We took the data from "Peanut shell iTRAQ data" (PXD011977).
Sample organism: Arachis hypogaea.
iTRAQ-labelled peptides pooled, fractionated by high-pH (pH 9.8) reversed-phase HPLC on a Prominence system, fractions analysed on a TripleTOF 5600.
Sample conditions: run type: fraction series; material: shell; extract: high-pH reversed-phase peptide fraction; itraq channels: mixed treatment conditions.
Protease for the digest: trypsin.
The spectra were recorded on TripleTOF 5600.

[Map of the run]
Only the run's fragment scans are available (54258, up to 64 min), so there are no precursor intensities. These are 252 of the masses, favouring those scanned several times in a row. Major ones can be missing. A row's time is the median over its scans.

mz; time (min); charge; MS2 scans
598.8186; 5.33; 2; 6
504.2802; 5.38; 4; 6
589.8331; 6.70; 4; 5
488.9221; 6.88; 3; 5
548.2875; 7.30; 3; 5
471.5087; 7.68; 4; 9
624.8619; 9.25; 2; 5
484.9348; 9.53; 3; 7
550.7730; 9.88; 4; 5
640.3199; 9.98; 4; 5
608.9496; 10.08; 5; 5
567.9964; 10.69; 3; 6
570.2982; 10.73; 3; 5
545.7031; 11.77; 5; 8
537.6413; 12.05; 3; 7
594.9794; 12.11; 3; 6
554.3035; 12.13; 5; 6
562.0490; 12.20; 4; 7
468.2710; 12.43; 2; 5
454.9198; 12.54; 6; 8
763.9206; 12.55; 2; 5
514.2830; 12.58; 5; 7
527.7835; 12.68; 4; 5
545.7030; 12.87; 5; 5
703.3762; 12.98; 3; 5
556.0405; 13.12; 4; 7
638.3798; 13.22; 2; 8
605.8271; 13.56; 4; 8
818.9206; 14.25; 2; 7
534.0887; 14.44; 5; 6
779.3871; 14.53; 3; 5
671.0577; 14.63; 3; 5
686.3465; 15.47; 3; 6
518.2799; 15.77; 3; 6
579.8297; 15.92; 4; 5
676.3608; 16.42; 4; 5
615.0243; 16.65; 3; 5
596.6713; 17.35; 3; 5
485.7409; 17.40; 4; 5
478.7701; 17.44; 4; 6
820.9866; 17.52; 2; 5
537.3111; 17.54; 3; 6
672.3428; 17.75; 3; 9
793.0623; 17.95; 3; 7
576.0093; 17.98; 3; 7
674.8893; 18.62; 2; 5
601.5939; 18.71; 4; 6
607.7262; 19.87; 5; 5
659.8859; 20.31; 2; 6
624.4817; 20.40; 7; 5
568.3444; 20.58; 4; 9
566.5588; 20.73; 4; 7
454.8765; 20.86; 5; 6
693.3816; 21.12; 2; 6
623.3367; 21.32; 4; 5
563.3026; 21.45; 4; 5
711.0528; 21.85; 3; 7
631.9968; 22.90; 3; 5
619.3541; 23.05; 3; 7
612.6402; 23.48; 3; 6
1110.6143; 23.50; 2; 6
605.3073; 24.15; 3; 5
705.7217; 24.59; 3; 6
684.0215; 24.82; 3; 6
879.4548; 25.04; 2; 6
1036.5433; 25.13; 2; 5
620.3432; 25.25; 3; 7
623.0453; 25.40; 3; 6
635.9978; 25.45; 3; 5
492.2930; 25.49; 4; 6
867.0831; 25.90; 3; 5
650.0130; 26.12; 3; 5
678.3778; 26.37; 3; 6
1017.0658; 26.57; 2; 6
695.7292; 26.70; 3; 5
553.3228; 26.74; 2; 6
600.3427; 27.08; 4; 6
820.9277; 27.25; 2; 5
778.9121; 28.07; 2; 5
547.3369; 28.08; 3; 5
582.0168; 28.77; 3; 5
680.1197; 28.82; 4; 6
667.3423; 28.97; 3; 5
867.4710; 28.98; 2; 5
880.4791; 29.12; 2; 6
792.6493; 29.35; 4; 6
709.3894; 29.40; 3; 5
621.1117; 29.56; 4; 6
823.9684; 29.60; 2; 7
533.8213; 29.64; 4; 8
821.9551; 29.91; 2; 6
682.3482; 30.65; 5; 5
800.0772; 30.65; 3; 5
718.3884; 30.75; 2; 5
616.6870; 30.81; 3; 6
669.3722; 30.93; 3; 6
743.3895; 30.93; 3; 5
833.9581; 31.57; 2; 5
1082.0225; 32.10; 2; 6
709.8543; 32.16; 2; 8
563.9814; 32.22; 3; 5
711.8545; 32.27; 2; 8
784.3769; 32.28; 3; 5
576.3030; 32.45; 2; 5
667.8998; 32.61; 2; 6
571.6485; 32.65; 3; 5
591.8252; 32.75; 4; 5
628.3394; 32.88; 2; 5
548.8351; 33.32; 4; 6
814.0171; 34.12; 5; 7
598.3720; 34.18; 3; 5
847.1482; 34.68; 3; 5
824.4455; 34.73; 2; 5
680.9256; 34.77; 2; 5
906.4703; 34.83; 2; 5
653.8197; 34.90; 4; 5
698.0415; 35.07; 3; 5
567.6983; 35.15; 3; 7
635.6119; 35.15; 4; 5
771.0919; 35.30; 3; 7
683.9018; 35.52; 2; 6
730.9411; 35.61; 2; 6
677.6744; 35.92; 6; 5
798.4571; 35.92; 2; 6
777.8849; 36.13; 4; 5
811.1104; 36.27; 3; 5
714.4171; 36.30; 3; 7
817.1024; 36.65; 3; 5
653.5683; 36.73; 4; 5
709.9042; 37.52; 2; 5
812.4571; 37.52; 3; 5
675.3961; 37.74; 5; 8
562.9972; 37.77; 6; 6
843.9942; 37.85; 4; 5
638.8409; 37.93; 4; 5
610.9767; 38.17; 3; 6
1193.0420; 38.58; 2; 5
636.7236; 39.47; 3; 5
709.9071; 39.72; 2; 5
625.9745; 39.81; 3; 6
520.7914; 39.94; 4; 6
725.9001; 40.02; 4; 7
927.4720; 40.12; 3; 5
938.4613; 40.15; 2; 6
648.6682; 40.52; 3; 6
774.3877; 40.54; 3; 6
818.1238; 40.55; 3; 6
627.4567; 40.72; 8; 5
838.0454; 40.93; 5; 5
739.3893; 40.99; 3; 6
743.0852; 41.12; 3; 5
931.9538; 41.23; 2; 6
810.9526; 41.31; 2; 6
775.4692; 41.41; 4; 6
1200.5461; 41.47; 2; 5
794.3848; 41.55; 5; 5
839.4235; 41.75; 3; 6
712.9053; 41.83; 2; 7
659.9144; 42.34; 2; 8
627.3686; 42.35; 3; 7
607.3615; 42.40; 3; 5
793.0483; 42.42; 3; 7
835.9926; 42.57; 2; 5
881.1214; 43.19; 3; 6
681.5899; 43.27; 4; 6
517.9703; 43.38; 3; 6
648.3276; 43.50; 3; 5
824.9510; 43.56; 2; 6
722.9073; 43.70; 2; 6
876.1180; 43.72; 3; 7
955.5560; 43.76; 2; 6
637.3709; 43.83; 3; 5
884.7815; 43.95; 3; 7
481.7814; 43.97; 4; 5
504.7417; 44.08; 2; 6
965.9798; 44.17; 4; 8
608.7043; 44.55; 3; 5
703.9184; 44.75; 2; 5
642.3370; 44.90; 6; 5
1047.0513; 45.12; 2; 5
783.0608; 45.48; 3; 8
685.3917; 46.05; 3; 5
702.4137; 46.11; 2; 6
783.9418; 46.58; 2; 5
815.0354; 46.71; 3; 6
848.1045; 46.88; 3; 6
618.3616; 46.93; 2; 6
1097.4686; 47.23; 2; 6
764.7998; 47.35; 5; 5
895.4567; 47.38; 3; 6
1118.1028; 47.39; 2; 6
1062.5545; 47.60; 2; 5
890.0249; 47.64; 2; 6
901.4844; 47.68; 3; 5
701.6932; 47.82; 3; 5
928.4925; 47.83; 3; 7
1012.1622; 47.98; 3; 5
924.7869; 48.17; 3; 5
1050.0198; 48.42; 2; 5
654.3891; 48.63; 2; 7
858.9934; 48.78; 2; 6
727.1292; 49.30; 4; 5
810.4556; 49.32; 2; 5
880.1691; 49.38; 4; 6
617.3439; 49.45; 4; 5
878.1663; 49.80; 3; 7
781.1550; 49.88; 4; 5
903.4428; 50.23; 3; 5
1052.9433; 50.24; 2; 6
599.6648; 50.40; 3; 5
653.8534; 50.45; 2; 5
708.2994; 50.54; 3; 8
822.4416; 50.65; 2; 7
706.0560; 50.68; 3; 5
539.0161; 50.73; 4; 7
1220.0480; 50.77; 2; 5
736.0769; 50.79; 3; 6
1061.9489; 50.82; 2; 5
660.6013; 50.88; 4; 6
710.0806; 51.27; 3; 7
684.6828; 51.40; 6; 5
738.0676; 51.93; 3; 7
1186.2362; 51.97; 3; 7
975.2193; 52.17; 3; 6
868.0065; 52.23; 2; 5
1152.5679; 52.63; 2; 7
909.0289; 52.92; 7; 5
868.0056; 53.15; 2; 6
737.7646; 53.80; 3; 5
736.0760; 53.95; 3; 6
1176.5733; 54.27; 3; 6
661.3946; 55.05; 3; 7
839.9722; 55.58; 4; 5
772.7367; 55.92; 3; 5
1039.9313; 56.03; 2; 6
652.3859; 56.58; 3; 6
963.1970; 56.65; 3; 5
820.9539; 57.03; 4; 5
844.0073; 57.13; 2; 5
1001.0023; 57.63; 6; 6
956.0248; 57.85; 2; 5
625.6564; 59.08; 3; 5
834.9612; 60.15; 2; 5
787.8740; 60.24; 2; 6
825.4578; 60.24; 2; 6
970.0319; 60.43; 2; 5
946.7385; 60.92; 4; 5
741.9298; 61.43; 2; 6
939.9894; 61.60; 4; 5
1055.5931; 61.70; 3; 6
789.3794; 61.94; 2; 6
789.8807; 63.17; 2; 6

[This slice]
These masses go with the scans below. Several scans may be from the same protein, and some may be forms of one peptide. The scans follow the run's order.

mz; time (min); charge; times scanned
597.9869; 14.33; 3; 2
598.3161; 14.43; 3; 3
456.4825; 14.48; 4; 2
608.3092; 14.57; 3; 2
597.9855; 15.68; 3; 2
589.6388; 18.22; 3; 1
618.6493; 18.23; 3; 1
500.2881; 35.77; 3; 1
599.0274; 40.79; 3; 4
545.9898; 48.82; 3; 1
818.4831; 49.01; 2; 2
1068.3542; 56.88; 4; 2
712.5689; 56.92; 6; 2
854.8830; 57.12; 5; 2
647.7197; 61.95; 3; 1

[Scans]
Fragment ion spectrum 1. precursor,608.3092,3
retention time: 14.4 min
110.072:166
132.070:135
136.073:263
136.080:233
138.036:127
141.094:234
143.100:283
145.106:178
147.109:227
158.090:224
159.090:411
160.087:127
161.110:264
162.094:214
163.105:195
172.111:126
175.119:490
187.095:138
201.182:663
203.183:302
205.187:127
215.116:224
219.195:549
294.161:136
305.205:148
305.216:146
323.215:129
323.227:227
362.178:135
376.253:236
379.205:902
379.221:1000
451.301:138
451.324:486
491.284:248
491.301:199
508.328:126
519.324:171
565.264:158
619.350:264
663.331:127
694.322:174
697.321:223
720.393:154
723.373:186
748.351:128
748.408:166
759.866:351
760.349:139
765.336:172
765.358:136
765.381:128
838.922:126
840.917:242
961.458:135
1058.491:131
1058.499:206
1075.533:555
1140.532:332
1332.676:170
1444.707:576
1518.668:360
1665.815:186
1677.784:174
What each peak is:
175.119	y1
379.205	y3
565.264	y5
694.322	y6
765.358	y7
1075.533	y10
491.284	b1
619.350	b2
748.408	b3
1444.707	b10
158.090	y1-NH3
215.116	y2-NH3
362.178	y3-NH3
961.458	y9-NH3
1058.499	y10-NH3
720.393	a3
159.090	Imm-W
Assignment: (itraq8)-WQEPGRAEADFGR
Reliability: 99%
From: AB hydrolase-1 domain-containing protein (Ahy_A03g015315, A0A445E095)

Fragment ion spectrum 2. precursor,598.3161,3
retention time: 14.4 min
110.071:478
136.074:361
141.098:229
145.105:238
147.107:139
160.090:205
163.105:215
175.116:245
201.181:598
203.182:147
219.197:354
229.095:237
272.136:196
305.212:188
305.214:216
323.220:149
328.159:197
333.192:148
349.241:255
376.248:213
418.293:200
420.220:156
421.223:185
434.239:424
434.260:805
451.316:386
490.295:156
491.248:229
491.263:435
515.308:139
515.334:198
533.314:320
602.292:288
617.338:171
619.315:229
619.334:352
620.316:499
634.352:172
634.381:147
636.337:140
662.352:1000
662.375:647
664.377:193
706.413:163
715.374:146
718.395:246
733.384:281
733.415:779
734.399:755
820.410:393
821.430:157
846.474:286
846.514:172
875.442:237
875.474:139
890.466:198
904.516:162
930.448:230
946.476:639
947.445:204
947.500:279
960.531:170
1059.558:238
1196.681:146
What each peak is:
175.116	y1
333.192	y3
420.220	y4
491.263	y5
619.315	y6
718.395	y7
946.476	y10
1059.558	y11
434.260	b1
533.314	b2
662.375	b3
733.415	b4
846.474	b5
960.531	b7
602.292	y6-NH3
515.308	b2-H2O
634.381	a3
229.095	internal GGN
305.214	intact tag
620.316	y6 isotope
Assignment: (itraq8)-EVEAIGGNVQASASR isolated at M+1
Reliability: 75%
Also possible: (itraq8)-EVEAIGGN(deam)VQASASR, probability 10%
Deamidation and a 13C precursor both add about 1 Da.
From: Complex III subunit II (Ahy_A03g014535, A0A445DY18)

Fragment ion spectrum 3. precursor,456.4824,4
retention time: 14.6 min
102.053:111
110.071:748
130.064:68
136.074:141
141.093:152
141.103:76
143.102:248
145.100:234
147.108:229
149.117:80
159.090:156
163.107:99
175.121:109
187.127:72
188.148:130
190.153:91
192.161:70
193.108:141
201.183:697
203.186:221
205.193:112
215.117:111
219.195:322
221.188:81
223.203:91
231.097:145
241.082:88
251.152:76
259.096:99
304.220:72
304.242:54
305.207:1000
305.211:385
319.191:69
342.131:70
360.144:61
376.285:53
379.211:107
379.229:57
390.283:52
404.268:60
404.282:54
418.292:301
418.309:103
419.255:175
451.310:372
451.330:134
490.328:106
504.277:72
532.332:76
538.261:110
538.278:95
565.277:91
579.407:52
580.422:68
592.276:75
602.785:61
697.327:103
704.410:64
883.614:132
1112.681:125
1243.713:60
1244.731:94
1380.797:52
Same neutral mass as scan 1, in a different charge state and at about the same time. Recurring here: scan 1's y1, y3 and y5.
What each peak is:
175.121	y1
379.211	y3
565.277	y5
538.261	y10^2
602.785	y11^2
215.117	y2-NH3
159.090	Imm-W
305.211	intact tag
Assignment: (itraq8)-WQEPGRAEADFGR
Reliability: 90%
From: AB hydrolase-1 domain-containing protein (Ahy_A03g015315, A0A445E095)

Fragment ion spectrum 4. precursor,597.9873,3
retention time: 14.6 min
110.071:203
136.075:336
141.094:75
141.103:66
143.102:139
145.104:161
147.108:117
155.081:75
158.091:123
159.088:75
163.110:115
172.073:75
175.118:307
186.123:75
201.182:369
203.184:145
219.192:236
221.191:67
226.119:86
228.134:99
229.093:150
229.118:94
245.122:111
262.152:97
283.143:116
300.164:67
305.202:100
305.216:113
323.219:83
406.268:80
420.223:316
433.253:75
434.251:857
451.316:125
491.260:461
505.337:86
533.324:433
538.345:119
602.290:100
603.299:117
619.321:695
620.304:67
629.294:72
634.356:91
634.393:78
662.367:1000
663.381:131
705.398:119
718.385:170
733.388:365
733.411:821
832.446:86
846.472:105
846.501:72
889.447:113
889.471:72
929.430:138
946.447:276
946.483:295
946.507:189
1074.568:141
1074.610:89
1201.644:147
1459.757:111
What each peak is:
175.118	y1
262.152	y2
420.223	y4
491.260	y5
619.321	y6
718.385	y7
889.447	y9
946.483	y10
434.251	b1
533.324	b2
662.367	b3
733.411	b4
846.501	b5
1074.568	b8
1459.757	b12
158.091	y1-NH3
245.122	y2-NH3
602.290	y6-NH3
929.430	y10-NH3
505.337	a2
172.073	internal GN
228.134	internal VQ
229.093	internal GGN
229.118	internal VE
Assignment: (itraq8)-EVEAIGGNVQASASR
Reliability: 99%
From: Complex III subunit II (Ahy_A03g014535, A0A445DY18)

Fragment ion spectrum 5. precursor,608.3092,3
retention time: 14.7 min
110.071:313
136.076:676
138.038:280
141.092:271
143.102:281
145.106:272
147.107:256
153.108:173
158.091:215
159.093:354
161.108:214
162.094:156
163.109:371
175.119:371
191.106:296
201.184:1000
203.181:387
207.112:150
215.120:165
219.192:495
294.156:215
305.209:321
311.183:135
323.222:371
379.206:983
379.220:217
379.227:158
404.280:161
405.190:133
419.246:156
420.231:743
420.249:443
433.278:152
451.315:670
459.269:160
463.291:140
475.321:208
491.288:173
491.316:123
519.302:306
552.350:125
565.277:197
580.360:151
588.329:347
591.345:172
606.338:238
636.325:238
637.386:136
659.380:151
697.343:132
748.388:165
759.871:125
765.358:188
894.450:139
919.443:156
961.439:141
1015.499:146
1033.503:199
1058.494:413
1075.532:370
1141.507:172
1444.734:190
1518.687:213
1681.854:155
Same precursor as scan 1 and at about the same time. Recurring here: that scan's b1, b10, y1, y3, y5, y7 and y10.
What each peak is:
175.119	y1
379.206	y3
565.277	y5
765.358	y7
1075.532	y10
491.288	b1
748.388	b3
1444.734	b10
158.091	y1-NH3
961.439	y9-NH3
1058.494	y10-NH3
463.291	a1
591.345	a2
311.183	internal PGR
159.093	Imm-W
Assignment: (itraq8)-WQEPGRAEADFGR
Reliability: 99%
From: AB hydrolase-1 domain-containing protein (Ahy_A03g015315, A0A445E095)

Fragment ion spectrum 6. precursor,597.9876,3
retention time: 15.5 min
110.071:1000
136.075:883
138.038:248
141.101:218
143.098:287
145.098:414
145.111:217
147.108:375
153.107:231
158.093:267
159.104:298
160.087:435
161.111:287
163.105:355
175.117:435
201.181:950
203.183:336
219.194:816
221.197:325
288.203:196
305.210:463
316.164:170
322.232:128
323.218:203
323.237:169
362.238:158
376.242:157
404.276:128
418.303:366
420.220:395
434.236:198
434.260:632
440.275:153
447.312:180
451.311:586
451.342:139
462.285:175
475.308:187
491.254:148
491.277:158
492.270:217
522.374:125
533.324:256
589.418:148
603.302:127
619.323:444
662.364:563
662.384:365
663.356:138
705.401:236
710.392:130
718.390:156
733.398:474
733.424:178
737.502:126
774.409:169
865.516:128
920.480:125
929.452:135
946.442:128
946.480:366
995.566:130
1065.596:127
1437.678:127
Same precursor as scan 4. Recurring here: scan 4's b3, b4, y1, y4, y5, y6, y7 and y10.
What each peak is:
175.117	y1
420.220	y4
491.254	y5
619.323	y6
718.390	y7
946.480	y10
434.260	b1
533.324	b2
662.364	b3
733.398	b4
158.093	y1-NH3
316.164	y3-NH3
929.452	y10-NH3
Assignment: (itraq8)-EVEAIGGNVQASASR
Reliability: 99%
From: Complex III subunit II (Ahy_A03g014535, A0A445DY18)

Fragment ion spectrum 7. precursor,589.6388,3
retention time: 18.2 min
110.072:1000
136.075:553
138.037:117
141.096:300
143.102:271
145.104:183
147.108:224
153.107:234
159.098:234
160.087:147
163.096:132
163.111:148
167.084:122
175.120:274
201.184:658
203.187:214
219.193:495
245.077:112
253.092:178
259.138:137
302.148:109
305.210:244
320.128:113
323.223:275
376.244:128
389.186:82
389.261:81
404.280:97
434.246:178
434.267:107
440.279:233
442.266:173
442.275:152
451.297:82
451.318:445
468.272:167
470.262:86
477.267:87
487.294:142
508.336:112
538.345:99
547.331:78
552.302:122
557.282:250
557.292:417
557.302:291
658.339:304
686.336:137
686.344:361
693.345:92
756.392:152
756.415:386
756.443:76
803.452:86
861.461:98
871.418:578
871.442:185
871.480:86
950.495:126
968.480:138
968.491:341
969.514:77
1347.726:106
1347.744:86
What each peak is:
175.120	y1
756.415	y6
871.442	y7
968.480	y8
442.275	b1
557.302	b2
686.344	b3
259.138	y2-NH3
950.495	y8-H2O
658.339	a3
320.128	internal N(deam)GF
110.072	Imm-H
136.075	Imm-Y
Assignment: (itraq8)-HDELPN(deam)GFYITR
Reliability: 99%
From: AB hydrolase-1 domain-containing protein (Ahy_A03g015315, A0A445E095)

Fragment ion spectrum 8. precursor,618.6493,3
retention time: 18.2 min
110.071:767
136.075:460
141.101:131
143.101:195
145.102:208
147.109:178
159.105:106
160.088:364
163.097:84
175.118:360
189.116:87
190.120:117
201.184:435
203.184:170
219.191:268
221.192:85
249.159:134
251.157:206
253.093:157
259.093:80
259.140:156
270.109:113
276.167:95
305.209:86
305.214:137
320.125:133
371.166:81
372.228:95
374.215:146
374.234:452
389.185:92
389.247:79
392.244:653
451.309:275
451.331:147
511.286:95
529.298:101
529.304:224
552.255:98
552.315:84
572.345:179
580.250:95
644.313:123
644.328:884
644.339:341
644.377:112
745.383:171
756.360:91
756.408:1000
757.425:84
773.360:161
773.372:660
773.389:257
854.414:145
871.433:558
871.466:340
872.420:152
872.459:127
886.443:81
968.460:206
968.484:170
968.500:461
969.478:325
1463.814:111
Against scan 7, this peptide measures about 87.03 Da heavier. Recurring here: that scan's y1, y6, y7 and y8. Moved by the same mass: that scan's b1 to 529.304 (b2 here), b2 to 644.328 (b3 here), b3 to 773.372 (b4 here).
What each peak is:
175.118	y1
276.167	y2
389.247	y3
552.315	y4
756.408	y6
871.433	y7
968.484	y8
392.244	b1
529.304	b2
644.328	b3
773.372	b4
886.443	b5
259.140	y2-NH3
372.228	y3-NH3
854.414	y7-NH3
511.286	b2-H2O
745.383	a4
253.093	internal HD
270.109	internal PN(deam)G
320.125	internal N(deam)GF
110.071	Imm-H
136.075	Imm-Y
305.214	intact tag
Assignment: (itraq8)-SHDELPN(deam)GFYITR
Reliability: 99%
From: AB hydrolase-1 domain-containing protein (Ahy_A03g015315, A0A445E095)

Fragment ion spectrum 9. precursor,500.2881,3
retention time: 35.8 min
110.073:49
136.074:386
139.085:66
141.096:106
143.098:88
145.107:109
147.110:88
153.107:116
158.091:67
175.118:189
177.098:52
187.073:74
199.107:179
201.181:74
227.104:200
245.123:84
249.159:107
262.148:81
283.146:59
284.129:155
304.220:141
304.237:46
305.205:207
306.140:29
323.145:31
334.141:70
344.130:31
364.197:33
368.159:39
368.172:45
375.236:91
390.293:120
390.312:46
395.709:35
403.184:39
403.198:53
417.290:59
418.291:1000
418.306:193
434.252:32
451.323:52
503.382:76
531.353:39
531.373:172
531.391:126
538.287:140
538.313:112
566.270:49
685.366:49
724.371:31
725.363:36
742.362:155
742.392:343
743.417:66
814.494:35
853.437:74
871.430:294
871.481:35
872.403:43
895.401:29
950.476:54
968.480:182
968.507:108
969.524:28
What each peak is:
175.118	y1
262.148	y2
375.236	y3
685.366	y5
742.392	y6
871.430	y7
968.480	y8
418.291	b1
531.373	b2
814.494	b5
158.091	y1-NH3
245.123	y2-NH3
724.371	y6-H2O
725.363	y6-NH3
853.437	y7-H2O
950.476	y8-H2O
503.382	a2
334.141	internal EGF
368.159	internal GFY
136.074	Imm-Y
Assignment: (itraq8)-LLPEGFYISR
Reliability: 99%
From: a variant or close relative of AB hydrolase-1 domain-containing protein (Ahy_A03g015315, A0A445E095)

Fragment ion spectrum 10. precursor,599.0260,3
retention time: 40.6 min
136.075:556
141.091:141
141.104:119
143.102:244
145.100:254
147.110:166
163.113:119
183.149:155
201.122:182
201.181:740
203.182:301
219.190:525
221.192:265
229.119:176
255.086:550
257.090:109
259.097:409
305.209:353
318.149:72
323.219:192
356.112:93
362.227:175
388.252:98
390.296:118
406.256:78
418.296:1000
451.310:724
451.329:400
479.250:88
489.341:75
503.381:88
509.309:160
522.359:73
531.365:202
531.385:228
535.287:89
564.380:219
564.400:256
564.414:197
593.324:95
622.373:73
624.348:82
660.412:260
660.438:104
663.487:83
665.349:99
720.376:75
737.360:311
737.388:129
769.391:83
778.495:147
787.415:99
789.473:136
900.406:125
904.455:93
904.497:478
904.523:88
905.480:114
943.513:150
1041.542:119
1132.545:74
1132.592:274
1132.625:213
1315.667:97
What each peak is:
451.310	y1
564.400	y2
778.495	y4
418.296	b1
531.385	b2
660.412	b3
789.473	b4
904.497	b5
1132.592	b7
624.348	y8-NH3^2
390.296	a1
503.381	a2
Assignment: (itraq8)-LLEEDLDVLK(itraq8)
Reliability: 99%
From: MHD1 domain-containing protein (Ahy_B08g089972, A0A444XZA6)

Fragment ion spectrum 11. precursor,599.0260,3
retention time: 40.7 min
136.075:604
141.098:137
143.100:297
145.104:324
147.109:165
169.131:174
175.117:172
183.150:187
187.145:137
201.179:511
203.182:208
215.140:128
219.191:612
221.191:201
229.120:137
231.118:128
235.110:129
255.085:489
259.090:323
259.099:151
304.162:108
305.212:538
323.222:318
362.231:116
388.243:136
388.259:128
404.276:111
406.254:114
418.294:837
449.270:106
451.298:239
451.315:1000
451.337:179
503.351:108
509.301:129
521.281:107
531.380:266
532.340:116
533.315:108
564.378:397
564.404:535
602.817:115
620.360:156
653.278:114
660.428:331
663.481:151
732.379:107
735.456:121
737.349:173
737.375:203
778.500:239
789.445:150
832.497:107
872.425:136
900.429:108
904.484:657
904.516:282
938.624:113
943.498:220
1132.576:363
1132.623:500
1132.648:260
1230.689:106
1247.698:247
Same precursor as scan 10 and at about the same time. The peaks in common include that scan's b1, b2, b3, b5, y1, y2 and y4.
What each peak is:
451.315	y1
564.404	y2
663.481	y3
778.500	y4
418.294	b1
531.380	b2
660.428	b3
904.484	b5
1132.623	b7
305.212	intact tag
Assignment: (itraq8)-LLEEDLDVLK(itraq8)
Reliability: 99%
From: MHD1 domain-containing protein (Ahy_B08g089972, A0A444XZA6)

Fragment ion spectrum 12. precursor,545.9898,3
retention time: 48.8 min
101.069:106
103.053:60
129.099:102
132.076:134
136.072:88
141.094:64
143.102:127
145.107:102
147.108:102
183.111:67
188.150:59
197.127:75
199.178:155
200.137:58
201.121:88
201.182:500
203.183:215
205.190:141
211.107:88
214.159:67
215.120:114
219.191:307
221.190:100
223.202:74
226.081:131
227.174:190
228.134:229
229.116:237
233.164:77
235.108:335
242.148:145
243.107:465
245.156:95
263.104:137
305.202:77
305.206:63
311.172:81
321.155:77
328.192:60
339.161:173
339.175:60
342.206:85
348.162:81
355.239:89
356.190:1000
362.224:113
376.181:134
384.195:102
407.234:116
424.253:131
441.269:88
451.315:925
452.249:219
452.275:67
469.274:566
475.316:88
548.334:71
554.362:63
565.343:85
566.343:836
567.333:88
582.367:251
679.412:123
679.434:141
What each peak is:
451.315	y1
566.343	y2
679.434	y3
228.134	b2
356.190	b3
469.274	b4
582.367	b5
548.334	y2-H2O
211.107	b2-NH3
339.161	b3-NH3
452.249	b4-NH3
565.343	b5-NH3
200.137	a2
328.192	a3
554.362	a5
199.178	internal LI-CO
201.121	internal ID-CO
227.174	internal LI
229.116	internal ID
235.108	internal DF-CO
242.148	internal QL
243.107	internal NQ
263.104	internal DF
101.069	Imm-Q
Assignment: INQLIIDFLDK(itraq8)
Reliability: 99%
From: AB hydrolase-1 domain-containing protein (Ahy_A03g015315, A0A445E095)

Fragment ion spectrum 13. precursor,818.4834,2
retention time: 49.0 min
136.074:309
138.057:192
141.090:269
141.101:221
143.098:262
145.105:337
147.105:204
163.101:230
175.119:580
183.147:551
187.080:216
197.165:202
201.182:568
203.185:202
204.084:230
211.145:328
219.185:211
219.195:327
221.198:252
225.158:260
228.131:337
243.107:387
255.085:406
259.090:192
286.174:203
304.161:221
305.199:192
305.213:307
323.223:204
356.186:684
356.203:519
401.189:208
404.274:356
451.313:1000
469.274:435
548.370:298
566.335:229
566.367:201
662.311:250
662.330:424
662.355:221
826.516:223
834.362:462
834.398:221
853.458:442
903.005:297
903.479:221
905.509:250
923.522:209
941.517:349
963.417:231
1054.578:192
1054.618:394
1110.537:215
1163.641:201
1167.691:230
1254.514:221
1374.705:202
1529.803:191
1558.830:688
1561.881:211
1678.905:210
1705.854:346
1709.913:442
Same neutral mass as scan 12, in a different charge state and at about the same time. The peaks in common include that scan's b2, b3, b4, y1 and y2.
What each peak is:
451.313	y1
566.335	y2
941.517	y5
1054.618	y6
1167.691	y7
228.131	b2
356.186	b3
469.274	b4
923.522	y5-H2O
Assignment: INQLIIDFLDK(itraq8)
Reliability: 99%
From: AB hydrolase-1 domain-containing protein (Ahy_A03g015315, A0A445E095)

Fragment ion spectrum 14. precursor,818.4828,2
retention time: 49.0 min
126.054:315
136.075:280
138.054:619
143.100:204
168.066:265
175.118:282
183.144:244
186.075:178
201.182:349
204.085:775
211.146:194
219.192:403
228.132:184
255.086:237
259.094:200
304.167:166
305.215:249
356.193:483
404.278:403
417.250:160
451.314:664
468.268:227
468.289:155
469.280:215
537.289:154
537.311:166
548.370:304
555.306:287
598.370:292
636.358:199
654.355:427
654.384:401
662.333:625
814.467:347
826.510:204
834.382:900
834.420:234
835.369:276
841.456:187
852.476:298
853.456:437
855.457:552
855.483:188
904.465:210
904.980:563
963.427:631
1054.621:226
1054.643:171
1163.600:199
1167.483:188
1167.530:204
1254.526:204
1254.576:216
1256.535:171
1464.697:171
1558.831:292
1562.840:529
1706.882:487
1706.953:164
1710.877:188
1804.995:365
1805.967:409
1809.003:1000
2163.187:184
The same precursor as scan 13 and at about the same time. The peaks in common include that scan's b2, b3, b4, y1 and y6.
What each peak is:
451.314	y1
826.510	y4
1054.621	y6
228.132	b2
356.193	b3
469.280	b4
305.215	intact tag
Assignment: INQLIIDFLDK(itraq8)
Reliability: 70%
From: AB hydrolase-1 domain-containing protein (Ahy_A03g015315, A0A445E095), if the peptide is right

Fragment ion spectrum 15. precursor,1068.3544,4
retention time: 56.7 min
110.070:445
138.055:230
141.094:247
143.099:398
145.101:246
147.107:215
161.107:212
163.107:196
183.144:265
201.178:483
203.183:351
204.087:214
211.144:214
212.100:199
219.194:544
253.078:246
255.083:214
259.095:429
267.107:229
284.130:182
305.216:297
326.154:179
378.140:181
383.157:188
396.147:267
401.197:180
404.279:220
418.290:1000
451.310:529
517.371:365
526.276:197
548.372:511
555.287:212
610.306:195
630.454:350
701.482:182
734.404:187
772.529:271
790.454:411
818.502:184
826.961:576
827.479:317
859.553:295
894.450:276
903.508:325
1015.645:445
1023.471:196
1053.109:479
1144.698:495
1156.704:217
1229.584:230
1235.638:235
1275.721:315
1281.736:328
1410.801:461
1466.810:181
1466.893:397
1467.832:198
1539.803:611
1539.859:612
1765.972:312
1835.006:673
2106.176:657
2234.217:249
What each peak is:
451.310	y1
548.372	y2
903.508	y5
1466.810	y10
790.454	y11^2
1053.109	y16^2
2234.217	y17
418.290	b1
517.371	b2
630.454	b3
701.482	b4
772.529	b5
859.553	b6
1015.645	b8
1144.698	b9
1281.736	b10
1410.801	b11
1539.859	b12
826.961	b13^2
1765.972	b14
1835.006	b15-H2O
211.144	internal PL
259.095	internal EE
267.107	internal EH
110.070	Imm-H
Assignment: (itraq8)-IVLAASGVEHEELLSIAEPLLSDLPNVPRPEEPK(itraq8)
Reliability: 99%
From: Complex III subunit II (Ahy_A03g014535, A0A445DY18)

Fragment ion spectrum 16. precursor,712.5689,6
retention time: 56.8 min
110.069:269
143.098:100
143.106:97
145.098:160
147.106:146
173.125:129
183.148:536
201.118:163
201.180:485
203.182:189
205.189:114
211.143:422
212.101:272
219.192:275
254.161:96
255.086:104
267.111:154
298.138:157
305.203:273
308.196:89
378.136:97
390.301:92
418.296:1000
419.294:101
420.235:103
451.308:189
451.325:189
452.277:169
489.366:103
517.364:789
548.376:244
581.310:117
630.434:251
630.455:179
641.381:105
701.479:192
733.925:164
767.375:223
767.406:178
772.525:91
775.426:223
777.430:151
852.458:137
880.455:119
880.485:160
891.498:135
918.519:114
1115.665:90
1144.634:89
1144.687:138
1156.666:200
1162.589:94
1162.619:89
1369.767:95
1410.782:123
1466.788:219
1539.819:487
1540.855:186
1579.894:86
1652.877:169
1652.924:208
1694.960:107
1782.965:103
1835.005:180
The same neutral mass as scan 15, at another charge and at about the same time. The peaks in common include that scan's b1, b2, b3, b4, b5, b9, b11 and y2.
What each peak is:
451.325	y1
548.376	y2
1156.666	y7
1369.767	y9
733.925	y10^2
1579.894	y11
1694.960	y12
891.498	y13^2
418.296	b1
517.364	b2
630.455	b3
701.479	b4
772.525	b5
1144.687	b9
641.381	b10^2
1410.782	b11
1539.819	b12
1652.924	b13
1144.634	y18-NH3^2
1835.005	b15-H2O
390.301	a1
489.366	a2
183.148	internal PL-CO
211.143	internal PL
212.101	internal PN
254.161	internal PR
267.111	internal EH
298.138	internal AEP
110.069	Imm-H
Assignment: (itraq8)-IVLAASGVEHEELLSIAEPLLSDLPNVPRPEEPK(itraq8)
Reliability: 99%
From: Complex III subunit II (Ahy_A03g014535, A0A445DY18)

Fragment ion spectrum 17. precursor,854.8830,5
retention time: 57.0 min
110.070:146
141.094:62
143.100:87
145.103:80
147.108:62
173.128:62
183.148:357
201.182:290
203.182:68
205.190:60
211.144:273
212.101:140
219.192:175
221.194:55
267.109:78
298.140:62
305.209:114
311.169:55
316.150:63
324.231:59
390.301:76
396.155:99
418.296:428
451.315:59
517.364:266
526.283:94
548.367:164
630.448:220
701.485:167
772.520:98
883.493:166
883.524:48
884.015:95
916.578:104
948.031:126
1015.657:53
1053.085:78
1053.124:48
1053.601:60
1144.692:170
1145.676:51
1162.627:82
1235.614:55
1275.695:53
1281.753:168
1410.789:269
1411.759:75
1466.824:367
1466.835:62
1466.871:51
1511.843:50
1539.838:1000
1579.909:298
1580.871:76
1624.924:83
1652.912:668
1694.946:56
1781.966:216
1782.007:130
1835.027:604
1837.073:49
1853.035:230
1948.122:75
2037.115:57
The same neutral mass as scan 16, in a different charge state and at about the same time. Recurring here: scan 16's b9, b11, b12, b13, y1, y2, y11 and y12.
What each peak is:
451.315	y1
548.367	y2
1466.824	y10
1579.909	y11
1694.946	y12
1781.966	y13
948.031	y14^2
1053.085	y16^2
418.296	b1
517.364	b2
630.448	b3
701.485	b4
772.520	b5
916.578	b7
1015.657	b8
1144.692	b9
1281.753	b10
1410.789	b11
1539.838	b12
1652.912	b13
883.493	b14^2
1853.035	b15
2037.115	b17
1835.027	b15-H2O
1948.122	b16-H2O
390.301	a1
1511.843	a12
1624.924	a13
183.148	internal PL-CO
211.144	internal PL
212.101	internal PN
267.109	internal EH
298.140	internal AEP
311.169	internal PNV
316.150	internal LSD
526.283	internal PLLSD
110.070	Imm-H
Assignment: (itraq8)-IVLAASGVEHEELLSIAEPLLSDLPNVPRPEEPK(itraq8)
Reliability: 99%
From: Complex III subunit II (Ahy_A03g014535, A0A445DY18)

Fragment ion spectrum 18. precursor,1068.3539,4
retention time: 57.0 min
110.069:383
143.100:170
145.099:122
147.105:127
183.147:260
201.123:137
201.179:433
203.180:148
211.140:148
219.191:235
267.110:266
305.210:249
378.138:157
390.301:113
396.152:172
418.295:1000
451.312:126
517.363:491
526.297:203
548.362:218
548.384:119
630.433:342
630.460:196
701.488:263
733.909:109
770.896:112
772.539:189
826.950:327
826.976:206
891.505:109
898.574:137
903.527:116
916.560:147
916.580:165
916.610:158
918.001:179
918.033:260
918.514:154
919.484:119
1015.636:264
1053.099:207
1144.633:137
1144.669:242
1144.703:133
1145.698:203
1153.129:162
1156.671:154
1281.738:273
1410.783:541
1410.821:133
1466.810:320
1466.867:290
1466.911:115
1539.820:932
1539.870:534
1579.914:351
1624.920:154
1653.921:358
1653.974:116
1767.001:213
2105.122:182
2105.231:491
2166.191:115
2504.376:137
The same precursor as scan 15 and at about the same time. Recurring here: scan 15's b10, b11, b13^2, y1, y2, y5, y10 and y16^2.
What each peak is:
451.312	y1
548.362	y2
903.527	y5
1156.671	y7
1466.810	y10
733.909	y10^2
1579.914	y11
891.505	y13^2
2105.231	y16
1053.099	y16^2
1153.129	y18^2
418.295	b1
517.363	b2
630.460	b3
701.488	b4
916.580	b7
1015.636	b8
1144.703	b9
1281.738	b10
1410.783	b11
1539.820	b12
826.950	b13^2
2166.191	b18
1144.633	y18-NH3^2
898.574	b7-H2O
918.001	b15-H2O^2
390.301	a1
201.123	internal LS
267.110	internal EH
378.138	internal EHE-H2O
396.152	internal EHE
110.069	Imm-H
305.210	intact tag
Assignment: (itraq8)-IVLAASGVEHEELLSIAEPLLSDLPNVPRPEEPK(itraq8)
Reliability: 99%
From: Complex III subunit II (Ahy_A03g014535, A0A445DY18)

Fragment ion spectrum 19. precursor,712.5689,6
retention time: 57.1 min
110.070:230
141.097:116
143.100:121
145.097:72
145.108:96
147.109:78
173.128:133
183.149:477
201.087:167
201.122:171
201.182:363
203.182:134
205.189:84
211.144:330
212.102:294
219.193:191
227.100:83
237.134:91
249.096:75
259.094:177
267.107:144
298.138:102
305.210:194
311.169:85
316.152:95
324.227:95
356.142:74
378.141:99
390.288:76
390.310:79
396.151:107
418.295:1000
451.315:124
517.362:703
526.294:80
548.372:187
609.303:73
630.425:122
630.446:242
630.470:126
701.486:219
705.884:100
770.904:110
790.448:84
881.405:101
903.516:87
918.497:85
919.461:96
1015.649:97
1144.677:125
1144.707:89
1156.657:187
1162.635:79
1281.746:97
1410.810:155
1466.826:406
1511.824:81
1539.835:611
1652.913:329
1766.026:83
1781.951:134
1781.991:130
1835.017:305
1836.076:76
The same precursor as scan 16 and at about the same time. The peaks in common include that scan's b4, b9, b11, b12, b13, y1, y2 and y7.
What each peak is:
451.315	y1
548.372	y2
903.516	y5
1156.657	y7
1466.826	y10
790.448	y11^2
1781.951	y13
418.295	b1
517.362	b2
630.446	b3
701.486	b4
1015.649	b8
1144.677	b9
1281.746	b10
1410.810	b11
1539.835	b12
1652.913	b13
1766.026	b14
1835.017	b15-H2O
390.310	a1
173.128	internal LS-CO
183.149	internal PL-CO
201.087	internal AE
201.122	internal LS
211.144	internal PL
212.102	internal PN
249.096	internal EH-H2O
259.094	internal EE
267.107	internal EH
298.138	internal AEP
311.169	internal PNV
316.152	internal LSD
324.227	internal PLL
356.142	internal PEE
378.141	internal EHE-H2O
396.151	internal EHE
110.070	Imm-H
305.210	intact tag
Assignment: (itraq8)-IVLAASGVEHEELLSIAEPLLSDLPNVPRPEEPK(itraq8)
Reliability: 99%
From: Complex III subunit II (Ahy_A03g014535, A0A445DY18)

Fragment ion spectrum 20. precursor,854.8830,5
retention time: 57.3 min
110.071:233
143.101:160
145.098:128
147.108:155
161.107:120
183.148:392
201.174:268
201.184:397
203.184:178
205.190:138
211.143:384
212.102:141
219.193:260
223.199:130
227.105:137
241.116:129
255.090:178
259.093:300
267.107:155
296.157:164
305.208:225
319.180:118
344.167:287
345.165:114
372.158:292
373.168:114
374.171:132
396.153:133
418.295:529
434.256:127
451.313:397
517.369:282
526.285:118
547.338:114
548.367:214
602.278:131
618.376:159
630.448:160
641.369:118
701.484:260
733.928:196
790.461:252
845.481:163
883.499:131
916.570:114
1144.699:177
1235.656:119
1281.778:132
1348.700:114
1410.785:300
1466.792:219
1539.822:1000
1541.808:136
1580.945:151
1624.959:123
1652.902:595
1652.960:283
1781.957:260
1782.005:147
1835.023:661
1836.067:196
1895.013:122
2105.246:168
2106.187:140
Same precursor as scan 17 and at about the same time. Shared peaks include scan 17's b9, b11, b12, b13, b14^2, y1, y2 and y13.
What each peak is:
451.313	y1
548.367	y2
733.928	y10^2
790.461	y11^2
1781.957	y13
418.295	b1
517.369	b2
630.448	b3
701.484	b4
916.570	b7
1144.699	b9
641.369	b10^2
1410.785	b11
1539.822	b12
1652.902	b13
883.499	b14^2
1835.023	b15-H2O
183.148	internal PL-CO
211.143	internal PL
212.102	internal PN
259.093	internal EE
267.107	internal EH
373.168	internal SGVE
526.285	internal PLLSD
110.071	Imm-H
305.208	intact tag
Assignment: (itraq8)-IVLAASGVEHEELLSIAEPLLSDLPNVPRPEEPK(itraq8)
Reliability: 90%
From: Complex III subunit II (Ahy_A03g014535, A0A445DY18)

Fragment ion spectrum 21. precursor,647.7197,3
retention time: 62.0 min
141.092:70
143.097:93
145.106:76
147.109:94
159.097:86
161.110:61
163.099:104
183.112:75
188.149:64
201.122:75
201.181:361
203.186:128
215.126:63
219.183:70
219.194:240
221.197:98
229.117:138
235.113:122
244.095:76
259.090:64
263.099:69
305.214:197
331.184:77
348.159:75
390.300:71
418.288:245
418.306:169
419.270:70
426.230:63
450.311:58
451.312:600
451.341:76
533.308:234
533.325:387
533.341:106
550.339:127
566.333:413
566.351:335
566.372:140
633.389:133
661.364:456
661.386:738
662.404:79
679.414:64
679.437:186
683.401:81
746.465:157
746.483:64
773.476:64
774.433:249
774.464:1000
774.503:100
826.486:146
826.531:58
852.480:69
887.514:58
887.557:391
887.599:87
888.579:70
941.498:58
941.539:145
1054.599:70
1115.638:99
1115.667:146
Relative to scan 13, this peptide measures about 305.19 Da heavier. The peaks in common include scan 13's y1, y5 and y6. Moved by the same mass: that scan's b2 to 533.325, b3 to 661.386, b4 to 774.464.
What each peak is:
451.312	y1
566.351	y2
679.437	y3
826.486	y4
941.539	y5
1054.599	y6
533.325	b2
661.386	b3
774.464	b4
887.557	b5
1115.667	b7
662.404	y3-NH3
390.300	a1
633.389	a3
229.117	internal ID
244.095	internal N(deam)Q
305.214	intact tag
Assignment: (itraq8)-IN(deam)QLIIDFLDK(itraq8)
Reliability: 99%
From: AB hydrolase-1 domain-containing protein (Ahy_A03g015315, A0A445E095)

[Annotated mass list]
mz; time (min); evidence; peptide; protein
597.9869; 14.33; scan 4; (itraq8)-EVEAIGGNVQASASR; Complex III subunit II (A0A445DY18)
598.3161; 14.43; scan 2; (itraq8)-EVEAIGGNVQASASR isolated at M+1 (uncertain); Complex III subunit II (A0A445DY18)
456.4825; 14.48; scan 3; (itraq8)-WQEPGRAEADFGR; AB hydrolase-1 domain-containing protein (A0A445E095)
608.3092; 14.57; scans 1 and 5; (itraq8)-WQEPGRAEADFGR; AB hydrolase-1 domain-containing protein (A0A445E095)
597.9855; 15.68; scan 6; (itraq8)-EVEAIGGNVQASASR; Complex III subunit II (A0A445DY18)
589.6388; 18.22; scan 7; (itraq8)-HDELPN(deam)GFYITR; AB hydrolase-1 domain-containing protein (A0A445E095)
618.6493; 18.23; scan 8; (itraq8)-SHDELPN(deam)GFYITR; AB hydrolase-1 domain-containing protein (A0A445E095)
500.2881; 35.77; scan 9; (itraq8)-LLPEGFYISR; a variant or close relative of AB hydrolase-1 domain-containing protein (A0A445E095)
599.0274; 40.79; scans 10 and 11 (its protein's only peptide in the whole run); (itraq8)-LLEEDLDVLK(itraq8); MHD1 domain-containing protein (A0A444XZA6) (rests on one peptide)
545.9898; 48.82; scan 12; INQLIIDFLDK(itraq8); AB hydrolase-1 domain-containing protein (A0A445E095)
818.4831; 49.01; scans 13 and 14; INQLIIDFLDK(itraq8); AB hydrolase-1 domain-containing protein (A0A445E095)
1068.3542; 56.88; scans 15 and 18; (itraq8)-IVLAASGVEHEELLSIAEPLLSDLPNVPRPEEPK(itraq8); Complex III subunit II (A0A445DY18)
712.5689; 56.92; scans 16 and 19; (itraq8)-IVLAASGVEHEELLSIAEPLLSDLPNVPRPEEPK(itraq8); Complex III subunit II (A0A445DY18)
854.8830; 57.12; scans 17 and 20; (itraq8)-IVLAASGVEHEELLSIAEPLLSDLPNVPRPEEPK(itraq8); Complex III subunit II (A0A445DY18)
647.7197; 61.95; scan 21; (itraq8)-IN(deam)QLIIDFLDK(itraq8); AB hydrolase-1 domain-containing protein (A0A445E095)

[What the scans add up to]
- Scans 1, 3, 5, 7, 8, 9, 12, 13 and 21: 5 peptides of AB hydrolase-1 domain-containing protein (Ahy_A03g015315, A0A445E095) or of its close relatives. Scan 14 may belong here too.
- Scans 2, 4, 6, 15, 16, 17, 18, 19 and 20: 2 peptides of Complex III subunit II (Ahy_A03g014535, A0A445DY18). These scans cover residues 144-158 and 260-293 of its 515 residues.